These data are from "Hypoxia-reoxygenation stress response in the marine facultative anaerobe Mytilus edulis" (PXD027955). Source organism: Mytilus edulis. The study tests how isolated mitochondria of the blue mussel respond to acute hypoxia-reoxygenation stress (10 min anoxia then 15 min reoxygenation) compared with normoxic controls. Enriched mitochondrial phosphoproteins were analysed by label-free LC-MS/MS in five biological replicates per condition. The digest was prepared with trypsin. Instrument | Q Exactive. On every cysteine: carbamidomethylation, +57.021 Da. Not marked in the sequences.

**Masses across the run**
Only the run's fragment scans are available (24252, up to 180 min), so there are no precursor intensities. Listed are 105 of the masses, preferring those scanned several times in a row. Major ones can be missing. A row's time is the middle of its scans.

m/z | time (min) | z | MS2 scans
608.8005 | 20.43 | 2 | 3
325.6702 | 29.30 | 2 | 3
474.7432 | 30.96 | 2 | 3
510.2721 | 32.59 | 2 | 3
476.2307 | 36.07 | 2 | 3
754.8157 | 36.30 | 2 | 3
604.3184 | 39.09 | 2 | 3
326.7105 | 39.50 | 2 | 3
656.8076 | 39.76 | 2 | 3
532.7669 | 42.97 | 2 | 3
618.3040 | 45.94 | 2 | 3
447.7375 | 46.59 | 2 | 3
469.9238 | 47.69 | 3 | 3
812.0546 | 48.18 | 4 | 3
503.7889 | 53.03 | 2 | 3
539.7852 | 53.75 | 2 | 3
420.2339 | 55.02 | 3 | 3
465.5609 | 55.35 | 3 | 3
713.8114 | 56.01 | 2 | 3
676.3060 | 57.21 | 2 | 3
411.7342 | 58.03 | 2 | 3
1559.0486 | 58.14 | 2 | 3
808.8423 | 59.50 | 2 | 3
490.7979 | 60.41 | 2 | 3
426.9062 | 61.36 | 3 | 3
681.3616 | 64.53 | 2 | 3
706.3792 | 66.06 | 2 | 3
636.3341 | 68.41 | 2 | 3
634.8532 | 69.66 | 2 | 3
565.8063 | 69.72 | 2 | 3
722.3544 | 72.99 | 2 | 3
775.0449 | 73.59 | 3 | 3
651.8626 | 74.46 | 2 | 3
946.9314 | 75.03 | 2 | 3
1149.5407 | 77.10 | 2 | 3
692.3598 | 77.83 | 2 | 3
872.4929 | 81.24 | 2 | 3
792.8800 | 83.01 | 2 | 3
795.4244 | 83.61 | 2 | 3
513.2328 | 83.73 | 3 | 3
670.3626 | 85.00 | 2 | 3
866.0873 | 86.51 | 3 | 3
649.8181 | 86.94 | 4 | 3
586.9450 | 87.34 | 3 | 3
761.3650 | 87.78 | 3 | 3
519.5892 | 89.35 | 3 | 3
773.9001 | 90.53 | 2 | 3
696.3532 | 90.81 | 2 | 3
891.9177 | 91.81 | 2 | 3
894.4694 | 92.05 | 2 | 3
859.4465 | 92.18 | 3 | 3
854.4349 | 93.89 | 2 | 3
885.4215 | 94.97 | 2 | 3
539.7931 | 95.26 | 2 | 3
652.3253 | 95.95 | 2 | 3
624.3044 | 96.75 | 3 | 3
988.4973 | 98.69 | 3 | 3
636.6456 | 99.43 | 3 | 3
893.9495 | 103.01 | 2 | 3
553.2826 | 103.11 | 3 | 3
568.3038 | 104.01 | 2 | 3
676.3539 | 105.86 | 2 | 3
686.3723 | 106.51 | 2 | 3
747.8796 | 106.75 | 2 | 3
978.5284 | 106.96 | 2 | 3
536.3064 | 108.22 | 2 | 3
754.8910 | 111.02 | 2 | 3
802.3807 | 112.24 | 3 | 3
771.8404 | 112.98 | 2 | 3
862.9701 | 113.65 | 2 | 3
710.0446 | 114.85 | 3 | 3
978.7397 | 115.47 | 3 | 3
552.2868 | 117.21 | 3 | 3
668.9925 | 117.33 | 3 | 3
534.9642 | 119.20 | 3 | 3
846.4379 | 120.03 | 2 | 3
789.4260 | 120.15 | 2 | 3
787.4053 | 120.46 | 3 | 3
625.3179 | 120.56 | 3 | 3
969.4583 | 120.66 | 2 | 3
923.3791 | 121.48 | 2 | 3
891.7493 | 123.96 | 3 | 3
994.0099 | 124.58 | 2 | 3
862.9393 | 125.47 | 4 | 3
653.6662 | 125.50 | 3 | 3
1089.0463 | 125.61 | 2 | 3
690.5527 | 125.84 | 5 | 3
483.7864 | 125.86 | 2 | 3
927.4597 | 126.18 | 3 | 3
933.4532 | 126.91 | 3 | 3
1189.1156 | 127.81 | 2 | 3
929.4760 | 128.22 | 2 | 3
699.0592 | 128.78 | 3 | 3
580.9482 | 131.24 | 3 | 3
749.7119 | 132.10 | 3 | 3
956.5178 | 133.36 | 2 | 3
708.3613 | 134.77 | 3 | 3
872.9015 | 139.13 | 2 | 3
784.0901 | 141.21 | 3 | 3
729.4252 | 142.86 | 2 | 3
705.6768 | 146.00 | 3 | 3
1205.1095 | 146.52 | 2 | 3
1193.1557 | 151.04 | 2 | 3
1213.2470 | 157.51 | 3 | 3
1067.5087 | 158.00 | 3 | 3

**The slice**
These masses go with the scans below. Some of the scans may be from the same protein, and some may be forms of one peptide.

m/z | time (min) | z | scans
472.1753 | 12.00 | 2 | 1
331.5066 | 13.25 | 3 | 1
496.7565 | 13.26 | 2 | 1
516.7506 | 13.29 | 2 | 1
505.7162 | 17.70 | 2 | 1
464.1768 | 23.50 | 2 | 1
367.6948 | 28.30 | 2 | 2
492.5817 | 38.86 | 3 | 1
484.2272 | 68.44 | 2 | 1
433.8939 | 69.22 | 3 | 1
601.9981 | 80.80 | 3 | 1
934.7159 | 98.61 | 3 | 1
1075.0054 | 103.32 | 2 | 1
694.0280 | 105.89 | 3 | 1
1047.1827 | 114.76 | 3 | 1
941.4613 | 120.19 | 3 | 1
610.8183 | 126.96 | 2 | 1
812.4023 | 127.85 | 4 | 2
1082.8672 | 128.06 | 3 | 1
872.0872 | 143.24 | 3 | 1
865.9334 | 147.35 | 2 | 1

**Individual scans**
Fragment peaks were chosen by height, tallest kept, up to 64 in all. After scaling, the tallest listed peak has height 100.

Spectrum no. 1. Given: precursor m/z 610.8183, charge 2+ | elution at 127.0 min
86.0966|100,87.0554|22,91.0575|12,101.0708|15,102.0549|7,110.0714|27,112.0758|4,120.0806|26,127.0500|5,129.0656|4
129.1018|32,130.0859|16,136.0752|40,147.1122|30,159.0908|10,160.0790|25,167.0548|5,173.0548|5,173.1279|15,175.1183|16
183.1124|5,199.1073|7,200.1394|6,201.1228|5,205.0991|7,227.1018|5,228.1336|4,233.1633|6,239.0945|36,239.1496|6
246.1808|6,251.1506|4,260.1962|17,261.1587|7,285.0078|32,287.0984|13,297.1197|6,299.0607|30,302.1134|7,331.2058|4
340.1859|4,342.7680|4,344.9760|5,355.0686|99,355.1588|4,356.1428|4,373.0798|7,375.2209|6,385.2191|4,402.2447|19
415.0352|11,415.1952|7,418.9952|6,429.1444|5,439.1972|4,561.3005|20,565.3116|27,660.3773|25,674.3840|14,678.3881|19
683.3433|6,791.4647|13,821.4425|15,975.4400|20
Ions assigned:
86.0966  imm. L/I
87.0554  imm. N
120.0806  imm. F
129.1018  y1-H2O
130.0859  y1-NH3
147.1122  y1
159.0908  imm. W
173.0548  b2
260.1962  y2
287.0984  b3
375.2209  y3
415.1952  internal IWD
561.3005  y4
674.3840  y5
Proposed peptide: GDNLFIWDIK
P(correct): 99%
Source protein: UBE2Q (MEDL_34767, A0A8S3SRH1)

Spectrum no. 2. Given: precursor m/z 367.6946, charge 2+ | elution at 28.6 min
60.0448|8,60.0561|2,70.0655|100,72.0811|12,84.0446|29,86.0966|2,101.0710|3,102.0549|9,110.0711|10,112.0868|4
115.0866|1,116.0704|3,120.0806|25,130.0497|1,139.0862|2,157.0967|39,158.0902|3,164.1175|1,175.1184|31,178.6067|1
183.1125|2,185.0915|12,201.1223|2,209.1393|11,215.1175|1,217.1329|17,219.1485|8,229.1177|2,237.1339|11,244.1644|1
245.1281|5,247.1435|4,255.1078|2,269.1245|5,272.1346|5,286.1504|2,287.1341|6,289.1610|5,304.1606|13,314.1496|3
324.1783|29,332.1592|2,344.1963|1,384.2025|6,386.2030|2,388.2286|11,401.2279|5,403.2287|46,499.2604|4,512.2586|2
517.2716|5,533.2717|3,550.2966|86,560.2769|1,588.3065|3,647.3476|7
Ions assigned: no assignments
Proposed peptide: no confident match

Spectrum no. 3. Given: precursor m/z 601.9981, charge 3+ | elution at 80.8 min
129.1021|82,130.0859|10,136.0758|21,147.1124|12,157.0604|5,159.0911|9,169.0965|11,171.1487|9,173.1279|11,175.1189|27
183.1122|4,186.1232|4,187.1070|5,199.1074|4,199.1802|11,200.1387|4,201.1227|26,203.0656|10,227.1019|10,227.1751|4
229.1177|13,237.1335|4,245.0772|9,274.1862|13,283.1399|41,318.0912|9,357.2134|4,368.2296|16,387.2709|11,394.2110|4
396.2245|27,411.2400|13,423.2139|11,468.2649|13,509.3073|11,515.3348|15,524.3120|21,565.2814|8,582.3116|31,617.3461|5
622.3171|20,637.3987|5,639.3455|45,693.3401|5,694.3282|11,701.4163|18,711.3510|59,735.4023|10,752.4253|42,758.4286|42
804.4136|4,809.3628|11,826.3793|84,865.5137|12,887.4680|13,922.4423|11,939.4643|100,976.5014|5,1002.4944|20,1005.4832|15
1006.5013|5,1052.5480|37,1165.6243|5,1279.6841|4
Ions assigned:
169.0965  internal PA
175.1189  y1
199.1802  internal IL-CO
201.1227  a2
227.1751  internal IL
229.1177  b2
237.1335  internal HV
245.0772  internal DE
274.1862  y2
283.1399  internal PAN
357.2134  b3
396.2245  internal PANI
411.2400  y3
468.2649  y4
509.3073  internal PANIL
565.2814  y5-NH3
582.3116  y5
622.3171  b6-NH3
639.3455  b6
693.3401  y6-H2O
694.3282  y6-NH3
711.3510  y6
735.4023  b7-NH3
752.4253  b7
809.3628  y7-NH3
826.3793  y7
865.5137  b8
922.4423  y8-NH3
939.4643  y8
1052.5480  y9
1165.6243  y10
1279.6841  y11
Proposed peptide: DLKPANILLDENGHVR
P(correct): 99%
Source protein: G protein-coupled receptor kinase (MEDL_19273, A0A8S3R882)

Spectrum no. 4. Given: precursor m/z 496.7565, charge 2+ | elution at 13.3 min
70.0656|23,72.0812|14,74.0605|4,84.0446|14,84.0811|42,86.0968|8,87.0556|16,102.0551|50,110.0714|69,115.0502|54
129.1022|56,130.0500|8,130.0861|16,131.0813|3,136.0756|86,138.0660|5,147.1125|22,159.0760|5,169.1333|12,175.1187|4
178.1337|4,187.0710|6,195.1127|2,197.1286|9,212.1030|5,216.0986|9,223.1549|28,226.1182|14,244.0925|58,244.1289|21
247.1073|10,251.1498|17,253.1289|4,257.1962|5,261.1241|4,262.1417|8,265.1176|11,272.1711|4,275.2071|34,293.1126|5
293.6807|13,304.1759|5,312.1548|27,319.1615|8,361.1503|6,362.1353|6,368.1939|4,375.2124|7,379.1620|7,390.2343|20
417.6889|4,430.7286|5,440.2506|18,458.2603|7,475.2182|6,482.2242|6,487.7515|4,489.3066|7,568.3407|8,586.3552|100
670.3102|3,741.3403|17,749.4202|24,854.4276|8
Ions assigned:
70.0656  imm. P
72.0812  imm. V
84.0446  imm. E-H2O
84.0811  imm. K-NH3
87.0556  a2
102.0551  imm. E
115.0502  b2
129.1022  y1-H2O
130.0861  y1-NH3
136.0756  imm. Y
147.1125  y1
159.0760  internal GE-CO
169.1333  internal PV-CO
187.0710  internal GE
197.1286  internal PV
216.0986  a3
244.0925  b3
244.1289  internal DK
257.1962  y2-H2O
261.1241  internal YP
265.1176  internal EY-CO
275.2071  y2
293.1126  internal EY
293.6807  y5^2
312.1548  internal PVD
375.2124  y6^2
390.2343  y3
430.7286  y7-H2O^2
440.2506  internal PVDK
475.2182  internal YPVD
487.7515  prec-H2O^2
489.3066  y4
568.3407  y5-H2O
586.3552  y5
749.4202  y6
Proposed peptide: GGEYPVDKK
P(correct): 99%
Source protein: Ig-like domain-containing protein (MEDL_46738, A0A8S3TW36)

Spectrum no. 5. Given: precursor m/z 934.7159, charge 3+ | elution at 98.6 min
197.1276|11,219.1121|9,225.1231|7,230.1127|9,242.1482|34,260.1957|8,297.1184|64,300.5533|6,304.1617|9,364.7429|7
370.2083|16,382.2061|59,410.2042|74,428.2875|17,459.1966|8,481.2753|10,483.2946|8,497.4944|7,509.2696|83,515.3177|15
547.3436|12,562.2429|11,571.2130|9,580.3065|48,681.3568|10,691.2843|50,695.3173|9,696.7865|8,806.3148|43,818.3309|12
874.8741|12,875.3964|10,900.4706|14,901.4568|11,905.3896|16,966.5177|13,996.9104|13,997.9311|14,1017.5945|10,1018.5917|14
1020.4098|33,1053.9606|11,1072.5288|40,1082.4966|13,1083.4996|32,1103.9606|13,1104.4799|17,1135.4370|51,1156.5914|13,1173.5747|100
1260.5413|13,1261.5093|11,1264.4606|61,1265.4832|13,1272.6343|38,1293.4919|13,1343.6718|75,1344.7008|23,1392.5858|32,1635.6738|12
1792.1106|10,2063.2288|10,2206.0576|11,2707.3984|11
Ions assigned:
219.1121  b2
304.1617  y2
562.2429  y4
691.2843  y5
696.7865  y11^2
806.3148  y6
818.3309  y13^2
874.8741  y14^2
905.3896  y7
996.9104  y16^2
1020.4098  y8
1103.9606  y18^2
1135.4370  y9
1264.4606  y10
1392.5858  y11
1635.6738  y13
Proposed peptide: AFDDM[Oxidation]TLDELNEKEDDVDEEEER
P(correct): 99%
Source protein: Viral IAP-associated factor homolog,Phosducin-like protein 3,Phosducin-like protein 2 (MEDL_53262, A0A8S3UFR4)

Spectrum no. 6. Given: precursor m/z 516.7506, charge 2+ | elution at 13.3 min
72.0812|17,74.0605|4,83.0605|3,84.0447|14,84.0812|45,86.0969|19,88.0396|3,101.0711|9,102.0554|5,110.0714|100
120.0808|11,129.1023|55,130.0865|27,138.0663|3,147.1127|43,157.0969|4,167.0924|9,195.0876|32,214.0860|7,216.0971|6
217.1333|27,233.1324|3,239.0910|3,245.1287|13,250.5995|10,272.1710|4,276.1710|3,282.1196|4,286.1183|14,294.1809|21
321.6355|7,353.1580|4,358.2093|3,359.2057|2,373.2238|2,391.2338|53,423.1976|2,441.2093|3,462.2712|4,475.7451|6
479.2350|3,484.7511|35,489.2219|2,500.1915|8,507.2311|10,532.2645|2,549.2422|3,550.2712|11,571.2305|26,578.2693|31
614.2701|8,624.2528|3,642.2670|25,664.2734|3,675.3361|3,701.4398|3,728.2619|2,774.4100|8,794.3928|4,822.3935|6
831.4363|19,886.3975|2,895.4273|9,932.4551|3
Ions assigned:
84.0812  imm. K-NH3
110.0714  imm. H
120.0808  imm. F
129.1023  y1-H2O
130.0865  y1-NH3
147.1127  y1
167.0924  a2
195.0876  b2
216.0971  internal GSA
217.1333  internal PF-CO
245.1287  internal PF
250.5995  b5^2
276.1710  y2-H2O
282.1196  b3
286.1183  b6^2
294.1809  y2
321.6355  b7^2
353.1580  b4
373.2238  y3-H2O
391.2338  y3
462.2712  y4
484.7511  prec-CH4SO^2
500.1915  b5
507.2311  b6-CH4SO
571.2305  b6
578.2693  b7-CH4SO
614.2701  a7
624.2528  b7-H2O
642.2670  b7
774.4100  y8-CH4SO
822.3935  b9-CH4SO
831.4363  y9-CH4SO
895.4273  y9
Proposed peptide: HGSAM[Oxidation]AAPFK
P(correct): 99%
Source protein: Ig-like domain-containing protein (MEDL_46738, A0A8S3TW36)

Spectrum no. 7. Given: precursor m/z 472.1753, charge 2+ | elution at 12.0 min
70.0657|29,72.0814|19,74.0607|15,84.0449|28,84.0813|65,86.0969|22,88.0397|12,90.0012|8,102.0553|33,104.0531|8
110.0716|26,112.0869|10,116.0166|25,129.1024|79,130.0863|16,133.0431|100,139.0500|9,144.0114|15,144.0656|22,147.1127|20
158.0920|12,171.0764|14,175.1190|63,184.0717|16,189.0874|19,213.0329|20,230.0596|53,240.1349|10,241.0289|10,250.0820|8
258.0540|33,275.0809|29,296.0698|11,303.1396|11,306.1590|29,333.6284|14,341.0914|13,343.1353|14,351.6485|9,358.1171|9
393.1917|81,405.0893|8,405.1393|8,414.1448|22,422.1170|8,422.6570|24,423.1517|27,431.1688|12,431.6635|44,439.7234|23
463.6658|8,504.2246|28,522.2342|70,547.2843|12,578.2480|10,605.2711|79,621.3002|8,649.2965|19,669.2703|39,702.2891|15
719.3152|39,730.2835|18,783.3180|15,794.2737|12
Ions assigned:
84.0449  imm. E-H2O
102.0553  imm. E
104.0531  imm. M
112.0869  imm. R-NH3
133.0431  a1
158.0920  y1-NH3
175.1190  y1
258.0540  b2-NH3
275.0809  b2
306.1590  y2
358.1171  b3-CH4SO
393.1917  y3
405.0893  b3-NH3
422.1170  b3
463.6658  prec-NH3^2
504.2246  y4-H2O
522.2342  y4
605.2711  y5-CH4SO
669.2703  y5
719.3152  y6-CH4SO
783.3180  y6
Proposed peptide: CNM[Oxidation]ESMR
P(correct): 99%
Source protein: Ig-like domain-containing protein (MEDL_46738, A0A8S3TW36)

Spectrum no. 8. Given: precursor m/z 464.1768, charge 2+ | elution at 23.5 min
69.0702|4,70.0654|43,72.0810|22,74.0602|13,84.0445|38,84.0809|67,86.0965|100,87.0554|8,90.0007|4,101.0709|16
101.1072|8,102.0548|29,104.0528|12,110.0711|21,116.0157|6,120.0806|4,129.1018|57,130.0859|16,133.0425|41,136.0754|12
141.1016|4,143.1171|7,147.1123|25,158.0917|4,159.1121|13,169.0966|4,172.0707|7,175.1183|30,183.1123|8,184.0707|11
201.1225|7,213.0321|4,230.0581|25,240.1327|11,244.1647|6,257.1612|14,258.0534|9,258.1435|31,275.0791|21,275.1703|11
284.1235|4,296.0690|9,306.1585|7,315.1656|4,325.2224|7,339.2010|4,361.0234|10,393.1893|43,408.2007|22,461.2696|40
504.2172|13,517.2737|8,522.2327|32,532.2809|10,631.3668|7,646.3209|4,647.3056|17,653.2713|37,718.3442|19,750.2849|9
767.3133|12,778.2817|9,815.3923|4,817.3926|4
Against scan 7, the neutral mass is about 16.00 Da lighter. Recurring here: that scan's b2, y1, y2, y3 and y4. Moved by the same mass: scan 7's y5 to 653.2713, y6 to 767.3133.
Ions assigned:
84.0445  imm. E-H2O
87.0554  imm. N
102.0548  imm. E
104.0528  imm. M
133.0425  a1
158.0917  y1-NH3
175.1183  y1
258.0534  b2-NH3
275.0791  b2
306.1585  y2
393.1893  y3
504.2172  y4-H2O
522.2327  y4
653.2713  y5
750.2849  y6-NH3
767.3133  y6
Proposed peptide: CNMESMR
P(correct): 99%
Source protein: Ig-like domain-containing protein (MEDL_46738, A0A8S3TW36)

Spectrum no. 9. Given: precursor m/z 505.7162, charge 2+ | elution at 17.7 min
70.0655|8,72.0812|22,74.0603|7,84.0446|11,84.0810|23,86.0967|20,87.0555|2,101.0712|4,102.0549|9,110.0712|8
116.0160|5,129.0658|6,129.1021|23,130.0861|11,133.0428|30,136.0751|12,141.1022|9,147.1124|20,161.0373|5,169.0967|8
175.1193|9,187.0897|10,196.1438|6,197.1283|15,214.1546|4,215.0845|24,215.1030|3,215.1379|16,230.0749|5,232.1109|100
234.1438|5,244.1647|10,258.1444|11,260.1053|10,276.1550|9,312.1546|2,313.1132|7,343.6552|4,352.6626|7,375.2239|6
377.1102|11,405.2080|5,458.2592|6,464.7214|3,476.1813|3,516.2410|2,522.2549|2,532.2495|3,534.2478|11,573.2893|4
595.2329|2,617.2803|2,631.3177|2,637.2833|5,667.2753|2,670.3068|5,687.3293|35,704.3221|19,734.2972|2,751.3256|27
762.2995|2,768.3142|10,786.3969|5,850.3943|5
Ions assigned:
72.0812  imm. V
84.0446  imm. E-H2O
84.0810  imm. K-NH3
87.0555  imm. N
102.0549  imm. E
129.1021  y1-H2O
130.0861  y1-NH3
133.0428  a1
147.1124  y1
232.1109  a2
258.1444  y2-H2O
260.1053  b2
276.1550  y2
375.2239  y3
377.1102  internal NDM[Oxidation]
458.2592  y4-CH4SO
476.1813  internal VNDM[Oxidation]
522.2549  y4
573.2893  y5-CH4SO
637.2833  y5
687.3293  y6-CH4SO
734.2972  y6-NH3
751.3256  y6
786.3969  y7-CH4SO
850.3943  y7
Proposed peptide: CVNDM[Oxidation]VEK
P(correct): 99%
Source protein: CYP3A (MEDL_13634, A0A8S3QVL4)

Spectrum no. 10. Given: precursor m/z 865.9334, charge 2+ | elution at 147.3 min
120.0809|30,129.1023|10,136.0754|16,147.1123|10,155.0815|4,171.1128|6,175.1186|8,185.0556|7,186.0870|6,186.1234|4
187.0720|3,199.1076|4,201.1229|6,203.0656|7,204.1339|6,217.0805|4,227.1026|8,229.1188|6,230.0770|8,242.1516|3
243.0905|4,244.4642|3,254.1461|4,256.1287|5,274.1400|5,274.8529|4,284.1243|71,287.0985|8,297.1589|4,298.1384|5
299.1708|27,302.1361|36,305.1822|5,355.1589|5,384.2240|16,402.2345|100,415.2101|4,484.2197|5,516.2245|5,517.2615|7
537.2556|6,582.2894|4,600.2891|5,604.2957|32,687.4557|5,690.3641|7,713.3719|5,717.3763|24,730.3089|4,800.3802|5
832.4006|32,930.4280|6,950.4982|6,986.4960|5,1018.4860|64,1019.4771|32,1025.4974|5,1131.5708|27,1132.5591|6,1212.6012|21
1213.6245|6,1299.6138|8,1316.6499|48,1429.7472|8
Ions assigned:
129.1023  y1-H2O
147.1123  y1
171.1128  internal LG
185.0556  b2-H2O
186.0870  internal GQ
186.1234  y2-H2O
199.1076  internal PT
201.1229  internal LS
203.0656  b2
204.1339  y2
229.1188  internal DL
242.1516  internal QI
256.1287  internal PTG
274.1400  a3
284.1243  b3-H2O
299.1708  internal LGQ
302.1361  b3
305.1822  y3
384.2240  y4-H2O
402.2345  y4
517.2615  y5
582.2894  b6-H2O
600.2891  b6
604.2957  y6
713.3719  b7
717.3763  y7
832.4006  y8
1018.4860  y9
1131.5708  y10
1299.6138  y12-NH3
1316.6499  y12
1429.7472  y13
Proposed peptide: DSVLGQIWDLSDPTGK
P(correct): 99%
Source protein: EPS15 (MEDL_4772, A0A8S3PZB6)

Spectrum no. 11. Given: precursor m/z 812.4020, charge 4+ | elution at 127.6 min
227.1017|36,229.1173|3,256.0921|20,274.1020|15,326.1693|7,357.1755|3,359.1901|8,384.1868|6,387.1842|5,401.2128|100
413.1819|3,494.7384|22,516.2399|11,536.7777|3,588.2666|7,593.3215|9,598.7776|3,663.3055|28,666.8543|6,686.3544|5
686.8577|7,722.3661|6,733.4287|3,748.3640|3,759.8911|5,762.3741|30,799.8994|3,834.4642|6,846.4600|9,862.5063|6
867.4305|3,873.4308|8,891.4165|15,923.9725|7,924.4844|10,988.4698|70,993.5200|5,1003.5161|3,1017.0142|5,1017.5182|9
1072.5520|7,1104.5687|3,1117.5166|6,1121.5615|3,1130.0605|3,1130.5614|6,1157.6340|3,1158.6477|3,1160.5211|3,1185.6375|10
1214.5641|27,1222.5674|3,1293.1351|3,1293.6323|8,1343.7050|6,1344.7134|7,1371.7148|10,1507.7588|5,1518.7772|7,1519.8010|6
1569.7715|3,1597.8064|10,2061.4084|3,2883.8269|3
Ions assigned:
227.1017  internal PE
229.1173  internal DI
256.0921  b3-H2O
274.1020  b3
326.1693  internal PEV
357.1755  internal DIQ
359.1901  a4
384.1868  y3-NH3
387.1842  b4
401.2128  y3
413.1819  internal WPE
494.7384  y8^2
516.2399  y4
588.2666  internal PEVFD
598.7776  y10-H2O^2
663.3055  y5
748.3640  y12-H2O^2
762.3741  y6
867.4305  b16^2
891.4165  y7
923.9725  b17^2
988.4698  y8
1017.0142  b18^2
1017.5182  b18^2 isotope
1117.5166  y9
1130.0605  b20^2
1130.5614  b20^2 isotope
1214.5641  y10
1293.1351  y22^2
1293.6323  y22^2 isotope
1507.7588  b14
Proposed peptide: GTDIQFPVGAIHRDPELWPEPEVFDPER
P(correct): 99%
Source protein: CYP3A (MEDL_13634, A0A8S3QVL4)

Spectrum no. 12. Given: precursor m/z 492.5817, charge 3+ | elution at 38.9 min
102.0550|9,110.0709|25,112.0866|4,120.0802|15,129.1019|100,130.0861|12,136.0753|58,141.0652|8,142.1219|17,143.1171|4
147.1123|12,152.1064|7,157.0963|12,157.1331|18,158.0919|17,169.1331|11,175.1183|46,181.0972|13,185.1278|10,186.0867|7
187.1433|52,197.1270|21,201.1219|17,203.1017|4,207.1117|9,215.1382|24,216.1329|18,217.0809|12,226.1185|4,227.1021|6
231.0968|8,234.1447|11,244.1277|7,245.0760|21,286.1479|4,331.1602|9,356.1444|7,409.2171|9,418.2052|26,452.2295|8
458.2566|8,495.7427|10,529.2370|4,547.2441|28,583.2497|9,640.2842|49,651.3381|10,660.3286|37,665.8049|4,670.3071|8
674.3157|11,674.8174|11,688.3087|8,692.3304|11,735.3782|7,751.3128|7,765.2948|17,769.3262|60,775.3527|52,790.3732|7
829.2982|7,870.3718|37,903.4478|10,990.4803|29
Ions assigned:
102.0550  imm. E
112.0866  imm. R-NH3
158.0919  y1-NH3
175.1183  y1
216.1329  a2
226.1185  b2-H2O
227.1021  b2-NH3
244.1277  b2
331.1602  internal SKD
356.1444  b3-NH3
418.2052  y3
452.2295  y7^2
458.2566  internal EISK
495.7427  y8^2
529.2370  y4-H2O
547.2441  y4
660.3286  y5
665.8049  y11-NH3^2
674.3157  y11^2
674.8174  y11^2 isotope
775.3527  y6
903.4478  y7
990.4803  y8
Proposed peptide: KDEISKDLEQDR
P(correct): 99%
Source protein: SLC30A9 (MEDL_33499, A0A8S3SGS2)

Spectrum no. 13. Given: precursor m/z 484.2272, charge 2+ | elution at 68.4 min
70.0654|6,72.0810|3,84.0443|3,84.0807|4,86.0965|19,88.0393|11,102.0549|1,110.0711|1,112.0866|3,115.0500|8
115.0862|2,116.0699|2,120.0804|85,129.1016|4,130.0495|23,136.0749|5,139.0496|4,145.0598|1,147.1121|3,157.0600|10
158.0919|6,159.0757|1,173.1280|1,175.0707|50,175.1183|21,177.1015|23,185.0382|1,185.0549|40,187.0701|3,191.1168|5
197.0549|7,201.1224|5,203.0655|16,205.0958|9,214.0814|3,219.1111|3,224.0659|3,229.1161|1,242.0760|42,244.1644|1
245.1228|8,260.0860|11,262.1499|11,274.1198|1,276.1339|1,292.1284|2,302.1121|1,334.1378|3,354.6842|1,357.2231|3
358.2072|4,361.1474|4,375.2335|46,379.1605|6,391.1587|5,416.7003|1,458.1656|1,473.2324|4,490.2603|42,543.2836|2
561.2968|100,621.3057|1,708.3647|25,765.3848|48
Ions assigned:
86.0965  imm. L/I
88.0393  a1
112.0866  imm. R-NH3
120.0804  imm. F
145.0598  internal SG
158.0919  y1-NH3
159.0757  internal AD-CO
173.1280  internal LS-CO
175.0707  a2
175.1183  y1
177.1015  internal GF-CO
185.0549  b2-H2O
187.0701  internal AD
191.1168  internal FA-CO
201.1224  internal LS
203.0655  b2
205.0958  internal GF
219.1111  internal FA
229.1161  internal DL
242.0760  b3-H2O
245.1228  y2-NH3
260.0860  b3
262.1499  y2
274.1198  internal SGF-H2O
276.1339  internal GFA
292.1284  internal SGF
334.1378  internal FAD
354.6842  y6^2
357.2231  y3-H2O
358.2072  y3-NH3
375.2335  y3
391.1587  internal GFAD
473.2324  y4-NH3
490.2603  y4
543.2836  y5-H2O
561.2968  y5
708.3647  y6
765.3848  y7
Proposed peptide: DSGFADLSR
P(correct): 99%
Source protein: Ig-like domain-containing protein (MEDL_46738, A0A8S3TW36)

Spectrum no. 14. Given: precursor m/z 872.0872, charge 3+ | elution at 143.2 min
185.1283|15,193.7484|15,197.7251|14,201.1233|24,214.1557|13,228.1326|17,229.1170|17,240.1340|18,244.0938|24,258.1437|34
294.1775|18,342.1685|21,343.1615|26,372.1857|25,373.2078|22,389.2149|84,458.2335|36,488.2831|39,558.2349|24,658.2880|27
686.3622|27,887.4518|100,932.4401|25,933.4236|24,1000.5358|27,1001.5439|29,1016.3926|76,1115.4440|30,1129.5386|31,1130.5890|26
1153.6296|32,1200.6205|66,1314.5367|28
Ions assigned:
201.1233  a2
228.1326  internal QV
229.1170  b2
244.0938  internal DQ
258.1437  y2-NH3
294.1775  y5^2
343.1615  b3
372.1857  y3-NH3
389.2149  y3
488.2831  y4
658.2880  b5
887.4518  y8
1000.5358  y9
1001.5439  y9 isotope
1016.3926  b8
1115.4440  b9
1200.6205  y11
1314.5367  b11
Proposed peptide: LDNWEDDQVQAVAELGNEVVNQK isolated at M+1
P(correct): 99%
Source protein: ADP-ribosylation factor GTPase-activating protein AGD12,Probable ADP-ribosylation factor GTPase-activating protein AGD13 (MEDL_34579, A0A8S3ST70)

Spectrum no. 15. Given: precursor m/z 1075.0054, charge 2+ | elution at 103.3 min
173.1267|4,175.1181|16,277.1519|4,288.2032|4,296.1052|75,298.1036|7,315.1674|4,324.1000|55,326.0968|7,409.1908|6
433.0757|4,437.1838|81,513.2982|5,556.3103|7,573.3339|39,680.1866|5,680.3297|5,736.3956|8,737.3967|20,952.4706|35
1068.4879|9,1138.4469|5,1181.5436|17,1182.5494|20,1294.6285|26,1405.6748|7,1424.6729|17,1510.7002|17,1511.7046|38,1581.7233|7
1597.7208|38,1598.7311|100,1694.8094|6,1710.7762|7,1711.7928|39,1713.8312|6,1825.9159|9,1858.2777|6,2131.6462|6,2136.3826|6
Ions assigned: no assignments
Proposed peptide: not identified

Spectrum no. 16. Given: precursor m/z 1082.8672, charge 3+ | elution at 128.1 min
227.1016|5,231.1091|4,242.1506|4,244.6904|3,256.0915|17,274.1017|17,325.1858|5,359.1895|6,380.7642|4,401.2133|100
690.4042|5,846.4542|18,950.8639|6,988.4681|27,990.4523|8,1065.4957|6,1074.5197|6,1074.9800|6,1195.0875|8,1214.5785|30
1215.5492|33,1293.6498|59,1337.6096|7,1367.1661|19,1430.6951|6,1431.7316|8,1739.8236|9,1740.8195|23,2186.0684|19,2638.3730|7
The same neutral mass as scan 11, at another charge and at about the same time. The peaks in common include scan 11's b3, y3, y8 and y10.
Ions assigned:
227.1016  internal PE
242.1506  internal IQ
256.0915  b3-H2O
274.1017  b3
325.1858  internal PVGA
401.2133  y3
988.4681  y8
1065.4957  y17-H2O^2
1074.5197  y17^2
1195.0875  y20^2
1214.5785  y10
1430.6951  y24^2
1739.8236  y14
Proposed peptide: GTDIQFPVGAIHRDPELWPEPEVFDPER
P(correct): 90%
Source protein: CYP3A (MEDL_13634, A0A8S3QVL4)

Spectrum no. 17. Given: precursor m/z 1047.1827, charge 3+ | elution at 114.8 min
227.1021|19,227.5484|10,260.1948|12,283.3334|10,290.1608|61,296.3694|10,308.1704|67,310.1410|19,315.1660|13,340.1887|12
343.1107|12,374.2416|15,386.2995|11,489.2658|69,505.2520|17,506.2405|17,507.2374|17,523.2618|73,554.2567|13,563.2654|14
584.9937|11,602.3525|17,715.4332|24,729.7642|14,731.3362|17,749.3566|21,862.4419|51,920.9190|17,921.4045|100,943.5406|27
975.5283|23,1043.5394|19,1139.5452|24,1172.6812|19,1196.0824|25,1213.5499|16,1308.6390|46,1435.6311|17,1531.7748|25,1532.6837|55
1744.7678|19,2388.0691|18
Ions assigned: no assignments
Proposed peptide: unassigned

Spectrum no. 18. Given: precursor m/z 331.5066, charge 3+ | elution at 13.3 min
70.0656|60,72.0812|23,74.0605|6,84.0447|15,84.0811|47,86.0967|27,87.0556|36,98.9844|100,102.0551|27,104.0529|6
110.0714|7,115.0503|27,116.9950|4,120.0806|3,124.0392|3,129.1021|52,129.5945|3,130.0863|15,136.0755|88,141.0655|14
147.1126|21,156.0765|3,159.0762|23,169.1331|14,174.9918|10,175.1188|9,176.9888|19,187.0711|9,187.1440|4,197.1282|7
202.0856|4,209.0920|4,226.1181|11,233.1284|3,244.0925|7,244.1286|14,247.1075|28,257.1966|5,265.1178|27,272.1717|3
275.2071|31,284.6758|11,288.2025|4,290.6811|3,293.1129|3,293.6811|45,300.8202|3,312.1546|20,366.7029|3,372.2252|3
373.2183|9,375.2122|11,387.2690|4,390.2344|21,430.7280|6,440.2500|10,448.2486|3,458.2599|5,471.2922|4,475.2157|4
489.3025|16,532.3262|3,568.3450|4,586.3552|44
Same neutral mass as scan 4, in a different charge state and at about the same time. The peaks in common include scan 4's b3, y1, y2, y3, y4, y5, y5^2 and y6^2.
Ions assigned:
70.0656  imm. P
72.0812  imm. V
74.0605  y1^2
84.0447  imm. E-H2O
84.0811  imm. K-NH3
87.0556  a2
102.0551  imm. E
115.0503  b2
129.1021  y1-H2O
129.5945  y2-NH3^2
130.0863  y1-NH3
136.0755  imm. Y
147.1126  y1
159.0762  internal GE-CO
169.1331  internal PV-CO
187.0711  internal GE
197.1282  internal PV
244.0925  b3
244.1286  internal DK
257.1966  y2-H2O
265.1178  internal EY-CO
275.2071  y2
284.6758  y5-H2O^2
293.1129  internal EY
293.6811  y5^2
312.1546  internal PVD
366.7029  y6-NH3^2
372.2252  y3-H2O
375.2122  y6^2
390.2344  y3
430.7280  y7-H2O^2
440.2500  internal PVDK
471.2922  y4-H2O
475.2157  internal YPVD
489.3025  y4
568.3450  y5-H2O
586.3552  y5
Proposed peptide: GGEYPVDKK
P(correct): 99%
Source protein: Ig-like domain-containing protein (MEDL_46738, A0A8S3TW36)

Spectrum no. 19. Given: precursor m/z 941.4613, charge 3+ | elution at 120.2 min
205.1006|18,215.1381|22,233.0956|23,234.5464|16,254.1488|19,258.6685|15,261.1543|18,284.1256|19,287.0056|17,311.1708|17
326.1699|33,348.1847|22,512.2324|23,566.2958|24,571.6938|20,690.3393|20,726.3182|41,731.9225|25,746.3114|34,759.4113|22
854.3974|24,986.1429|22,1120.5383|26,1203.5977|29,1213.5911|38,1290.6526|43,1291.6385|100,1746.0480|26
Ions assigned:
205.1006  a2
233.0956  b2
261.1543  y2
326.1699  internal PEV
348.1847  y3
566.2958  y5
726.3182  y6
854.3974  y7
Proposed peptide: MTGELTITKPEVVDFGTFQCFASNK isolated at M+2
P(correct): 90%
Source protein: Ig-like domain-containing protein (MEDL_46738, A0A8S3TW36)

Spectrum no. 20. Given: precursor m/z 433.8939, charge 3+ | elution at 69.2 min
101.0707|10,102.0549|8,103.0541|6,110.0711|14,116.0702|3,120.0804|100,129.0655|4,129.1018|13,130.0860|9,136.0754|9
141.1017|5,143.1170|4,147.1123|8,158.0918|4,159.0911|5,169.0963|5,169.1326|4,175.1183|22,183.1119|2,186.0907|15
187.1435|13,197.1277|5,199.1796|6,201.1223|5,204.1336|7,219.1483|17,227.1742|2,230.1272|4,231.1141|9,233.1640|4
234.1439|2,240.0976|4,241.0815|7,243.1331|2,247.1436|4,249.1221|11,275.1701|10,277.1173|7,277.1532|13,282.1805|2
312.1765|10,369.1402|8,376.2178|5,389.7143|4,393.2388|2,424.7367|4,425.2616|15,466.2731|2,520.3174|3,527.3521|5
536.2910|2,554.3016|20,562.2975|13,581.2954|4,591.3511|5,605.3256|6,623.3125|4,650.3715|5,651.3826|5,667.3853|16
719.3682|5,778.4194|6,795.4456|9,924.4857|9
Ions assigned:
101.0707  imm. Q
102.0549  imm. E
110.0711  imm. H
120.0804  imm. F
158.0918  y1-NH3
175.1183  y1
219.1483  a2
243.1331  internal LE
247.1436  b2
249.1221  internal FE-CO
277.1173  internal FE
312.1765  y2
389.7143  y6-NH3^2
425.2616  y3
536.2910  y4-H2O
554.3016  y4
667.3853  y5
778.4194  y6-NH3
795.4456  y6
924.4857  y7
Proposed peptide: VFEEQLELHR
P(correct): 99%
Source protein: PIK3R1_2_3 (MEDL_24458, A0A8S3S046)

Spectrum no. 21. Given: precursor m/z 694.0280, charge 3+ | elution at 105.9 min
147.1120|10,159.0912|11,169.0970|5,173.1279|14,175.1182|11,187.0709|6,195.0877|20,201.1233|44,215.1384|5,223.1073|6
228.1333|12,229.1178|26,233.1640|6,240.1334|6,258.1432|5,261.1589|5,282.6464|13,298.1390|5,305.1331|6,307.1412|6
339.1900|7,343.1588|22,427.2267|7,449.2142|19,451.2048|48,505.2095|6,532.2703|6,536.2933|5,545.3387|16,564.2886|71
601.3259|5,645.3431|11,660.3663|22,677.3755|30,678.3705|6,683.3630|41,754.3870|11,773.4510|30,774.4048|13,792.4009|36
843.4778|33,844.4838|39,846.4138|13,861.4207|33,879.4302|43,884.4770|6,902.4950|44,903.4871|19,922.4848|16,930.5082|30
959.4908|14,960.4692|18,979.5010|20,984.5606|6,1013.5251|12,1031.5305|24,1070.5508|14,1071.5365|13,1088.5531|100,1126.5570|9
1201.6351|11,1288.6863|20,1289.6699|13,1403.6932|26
Ions assigned:
147.1120  y1
173.1279  internal SL-CO
187.0709  internal GE
195.0877  b2
201.1233  internal SL
229.1178  internal ID
258.1432  y2-H2O
282.6464  b5^2
305.1331  b3-H2O
339.1900  b6^2
427.2267  internal GQQL
451.2048  b4
536.2933  a5
545.3387  y4
564.2886  b5
601.3259  y10^2
660.3663  y5
677.3755  b6
773.4510  y6
792.4009  b7
846.4138  b15^2
861.4207  b8-H2O
879.4302  b8
884.4770  y7-H2O
902.4950  y7
1013.5251  y8-H2O
1031.5305  y8
1070.5508  y9-H2O
1071.5365  y9-NH3
1088.5531  y9
1201.6351  y10
1288.6863  y11
1403.6932  y12
Proposed peptide: HGQQLIDSLGEEIDRIEK
P(correct): 99%
Source protein: SLC30A9 (MEDL_33499, A0A8S3SGS2)

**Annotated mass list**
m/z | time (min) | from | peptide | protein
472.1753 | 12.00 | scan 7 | CNM[Oxidation]ESMR | Ig-like domain-containing protein (A0A8S3TW36)
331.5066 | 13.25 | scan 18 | GGEYPVDKK | Ig-like domain-containing protein (A0A8S3TW36)
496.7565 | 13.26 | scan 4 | GGEYPVDKK | Ig-like domain-containing protein (A0A8S3TW36)
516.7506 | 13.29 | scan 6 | HGSAM[Oxidation]AAPFK | Ig-like domain-containing protein (A0A8S3TW36)
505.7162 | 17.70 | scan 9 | CVNDM[Oxidation]VEK | CYP3A (A0A8S3QVL4)
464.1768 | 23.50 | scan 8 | CNMESMR | Ig-like domain-containing protein (A0A8S3TW36)
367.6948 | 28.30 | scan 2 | unknown | -
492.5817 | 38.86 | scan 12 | KDEISKDLEQDR | SLC30A9 (A0A8S3SGS2)
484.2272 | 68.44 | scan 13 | DSGFADLSR | Ig-like domain-containing protein (A0A8S3TW36)
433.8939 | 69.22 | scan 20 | VFEEQLELHR | PIK3R1_2_3 (A0A8S3S046)
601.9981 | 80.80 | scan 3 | DLKPANILLDENGHVR | G protein-coupled receptor kinase (A0A8S3R882)
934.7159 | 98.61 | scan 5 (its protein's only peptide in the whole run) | AFDDM[Oxidation]TLDELNEKEDDVDEEEER | Viral IAP-associated factor homolog,Phosducin-like protein 3,Phosducin-like protein 2 (A0A8S3UFR4) (rests on one peptide)
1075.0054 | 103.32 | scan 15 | unknown | -
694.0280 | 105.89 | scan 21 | HGQQLIDSLGEEIDRIEK | SLC30A9 (A0A8S3SGS2)
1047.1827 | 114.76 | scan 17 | unknown | -
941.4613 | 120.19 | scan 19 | MTGELTITKPEVVDFGTFQCFASNK isolated at M+2 | Ig-like domain-containing protein (A0A8S3TW36)
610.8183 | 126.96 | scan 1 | GDNLFIWDIK | UBE2Q (A0A8S3SRH1)
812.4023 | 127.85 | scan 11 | GTDIQFPVGAIHRDPELWPEPEVFDPER | CYP3A (A0A8S3QVL4)
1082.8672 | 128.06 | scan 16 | GTDIQFPVGAIHRDPELWPEPEVFDPER | CYP3A (A0A8S3QVL4)
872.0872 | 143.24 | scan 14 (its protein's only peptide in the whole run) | LDNWEDDQVQAVAELGNEVVNQK isolated at M+1 | ADP-ribosylation factor GTPase-activating protein AGD12,Probable ADP-ribosylation factor GTPase-activating protein AGD13 (A0A8S3ST70) (rests on one peptide)
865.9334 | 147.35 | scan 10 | DSVLGQIWDLSDPTGK | EPS15 (A0A8S3PZB6)

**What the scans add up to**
- Scans 4, 6, 7, 8, 13, 18 and 19: 5 peptides of Ig-like domain-containing protein (MEDL_46738, A0A8S3TW36). These scans cover residues 80-114, 349-355, 596-604 and 618-626 of its 685 residues.
- Scans 9, 11 and 16: 2 peptides of CYP3A (MEDL_13634, A0A8S3QVL4). These scans cover residues 155-162 and 406-433 of its 577 residues.
- Scans 12 and 21: 2 peptides of SLC30A9 (MEDL_33499, A0A8S3SGS2). These scans cover residues 483-494 and 557-574 of its 591 residues.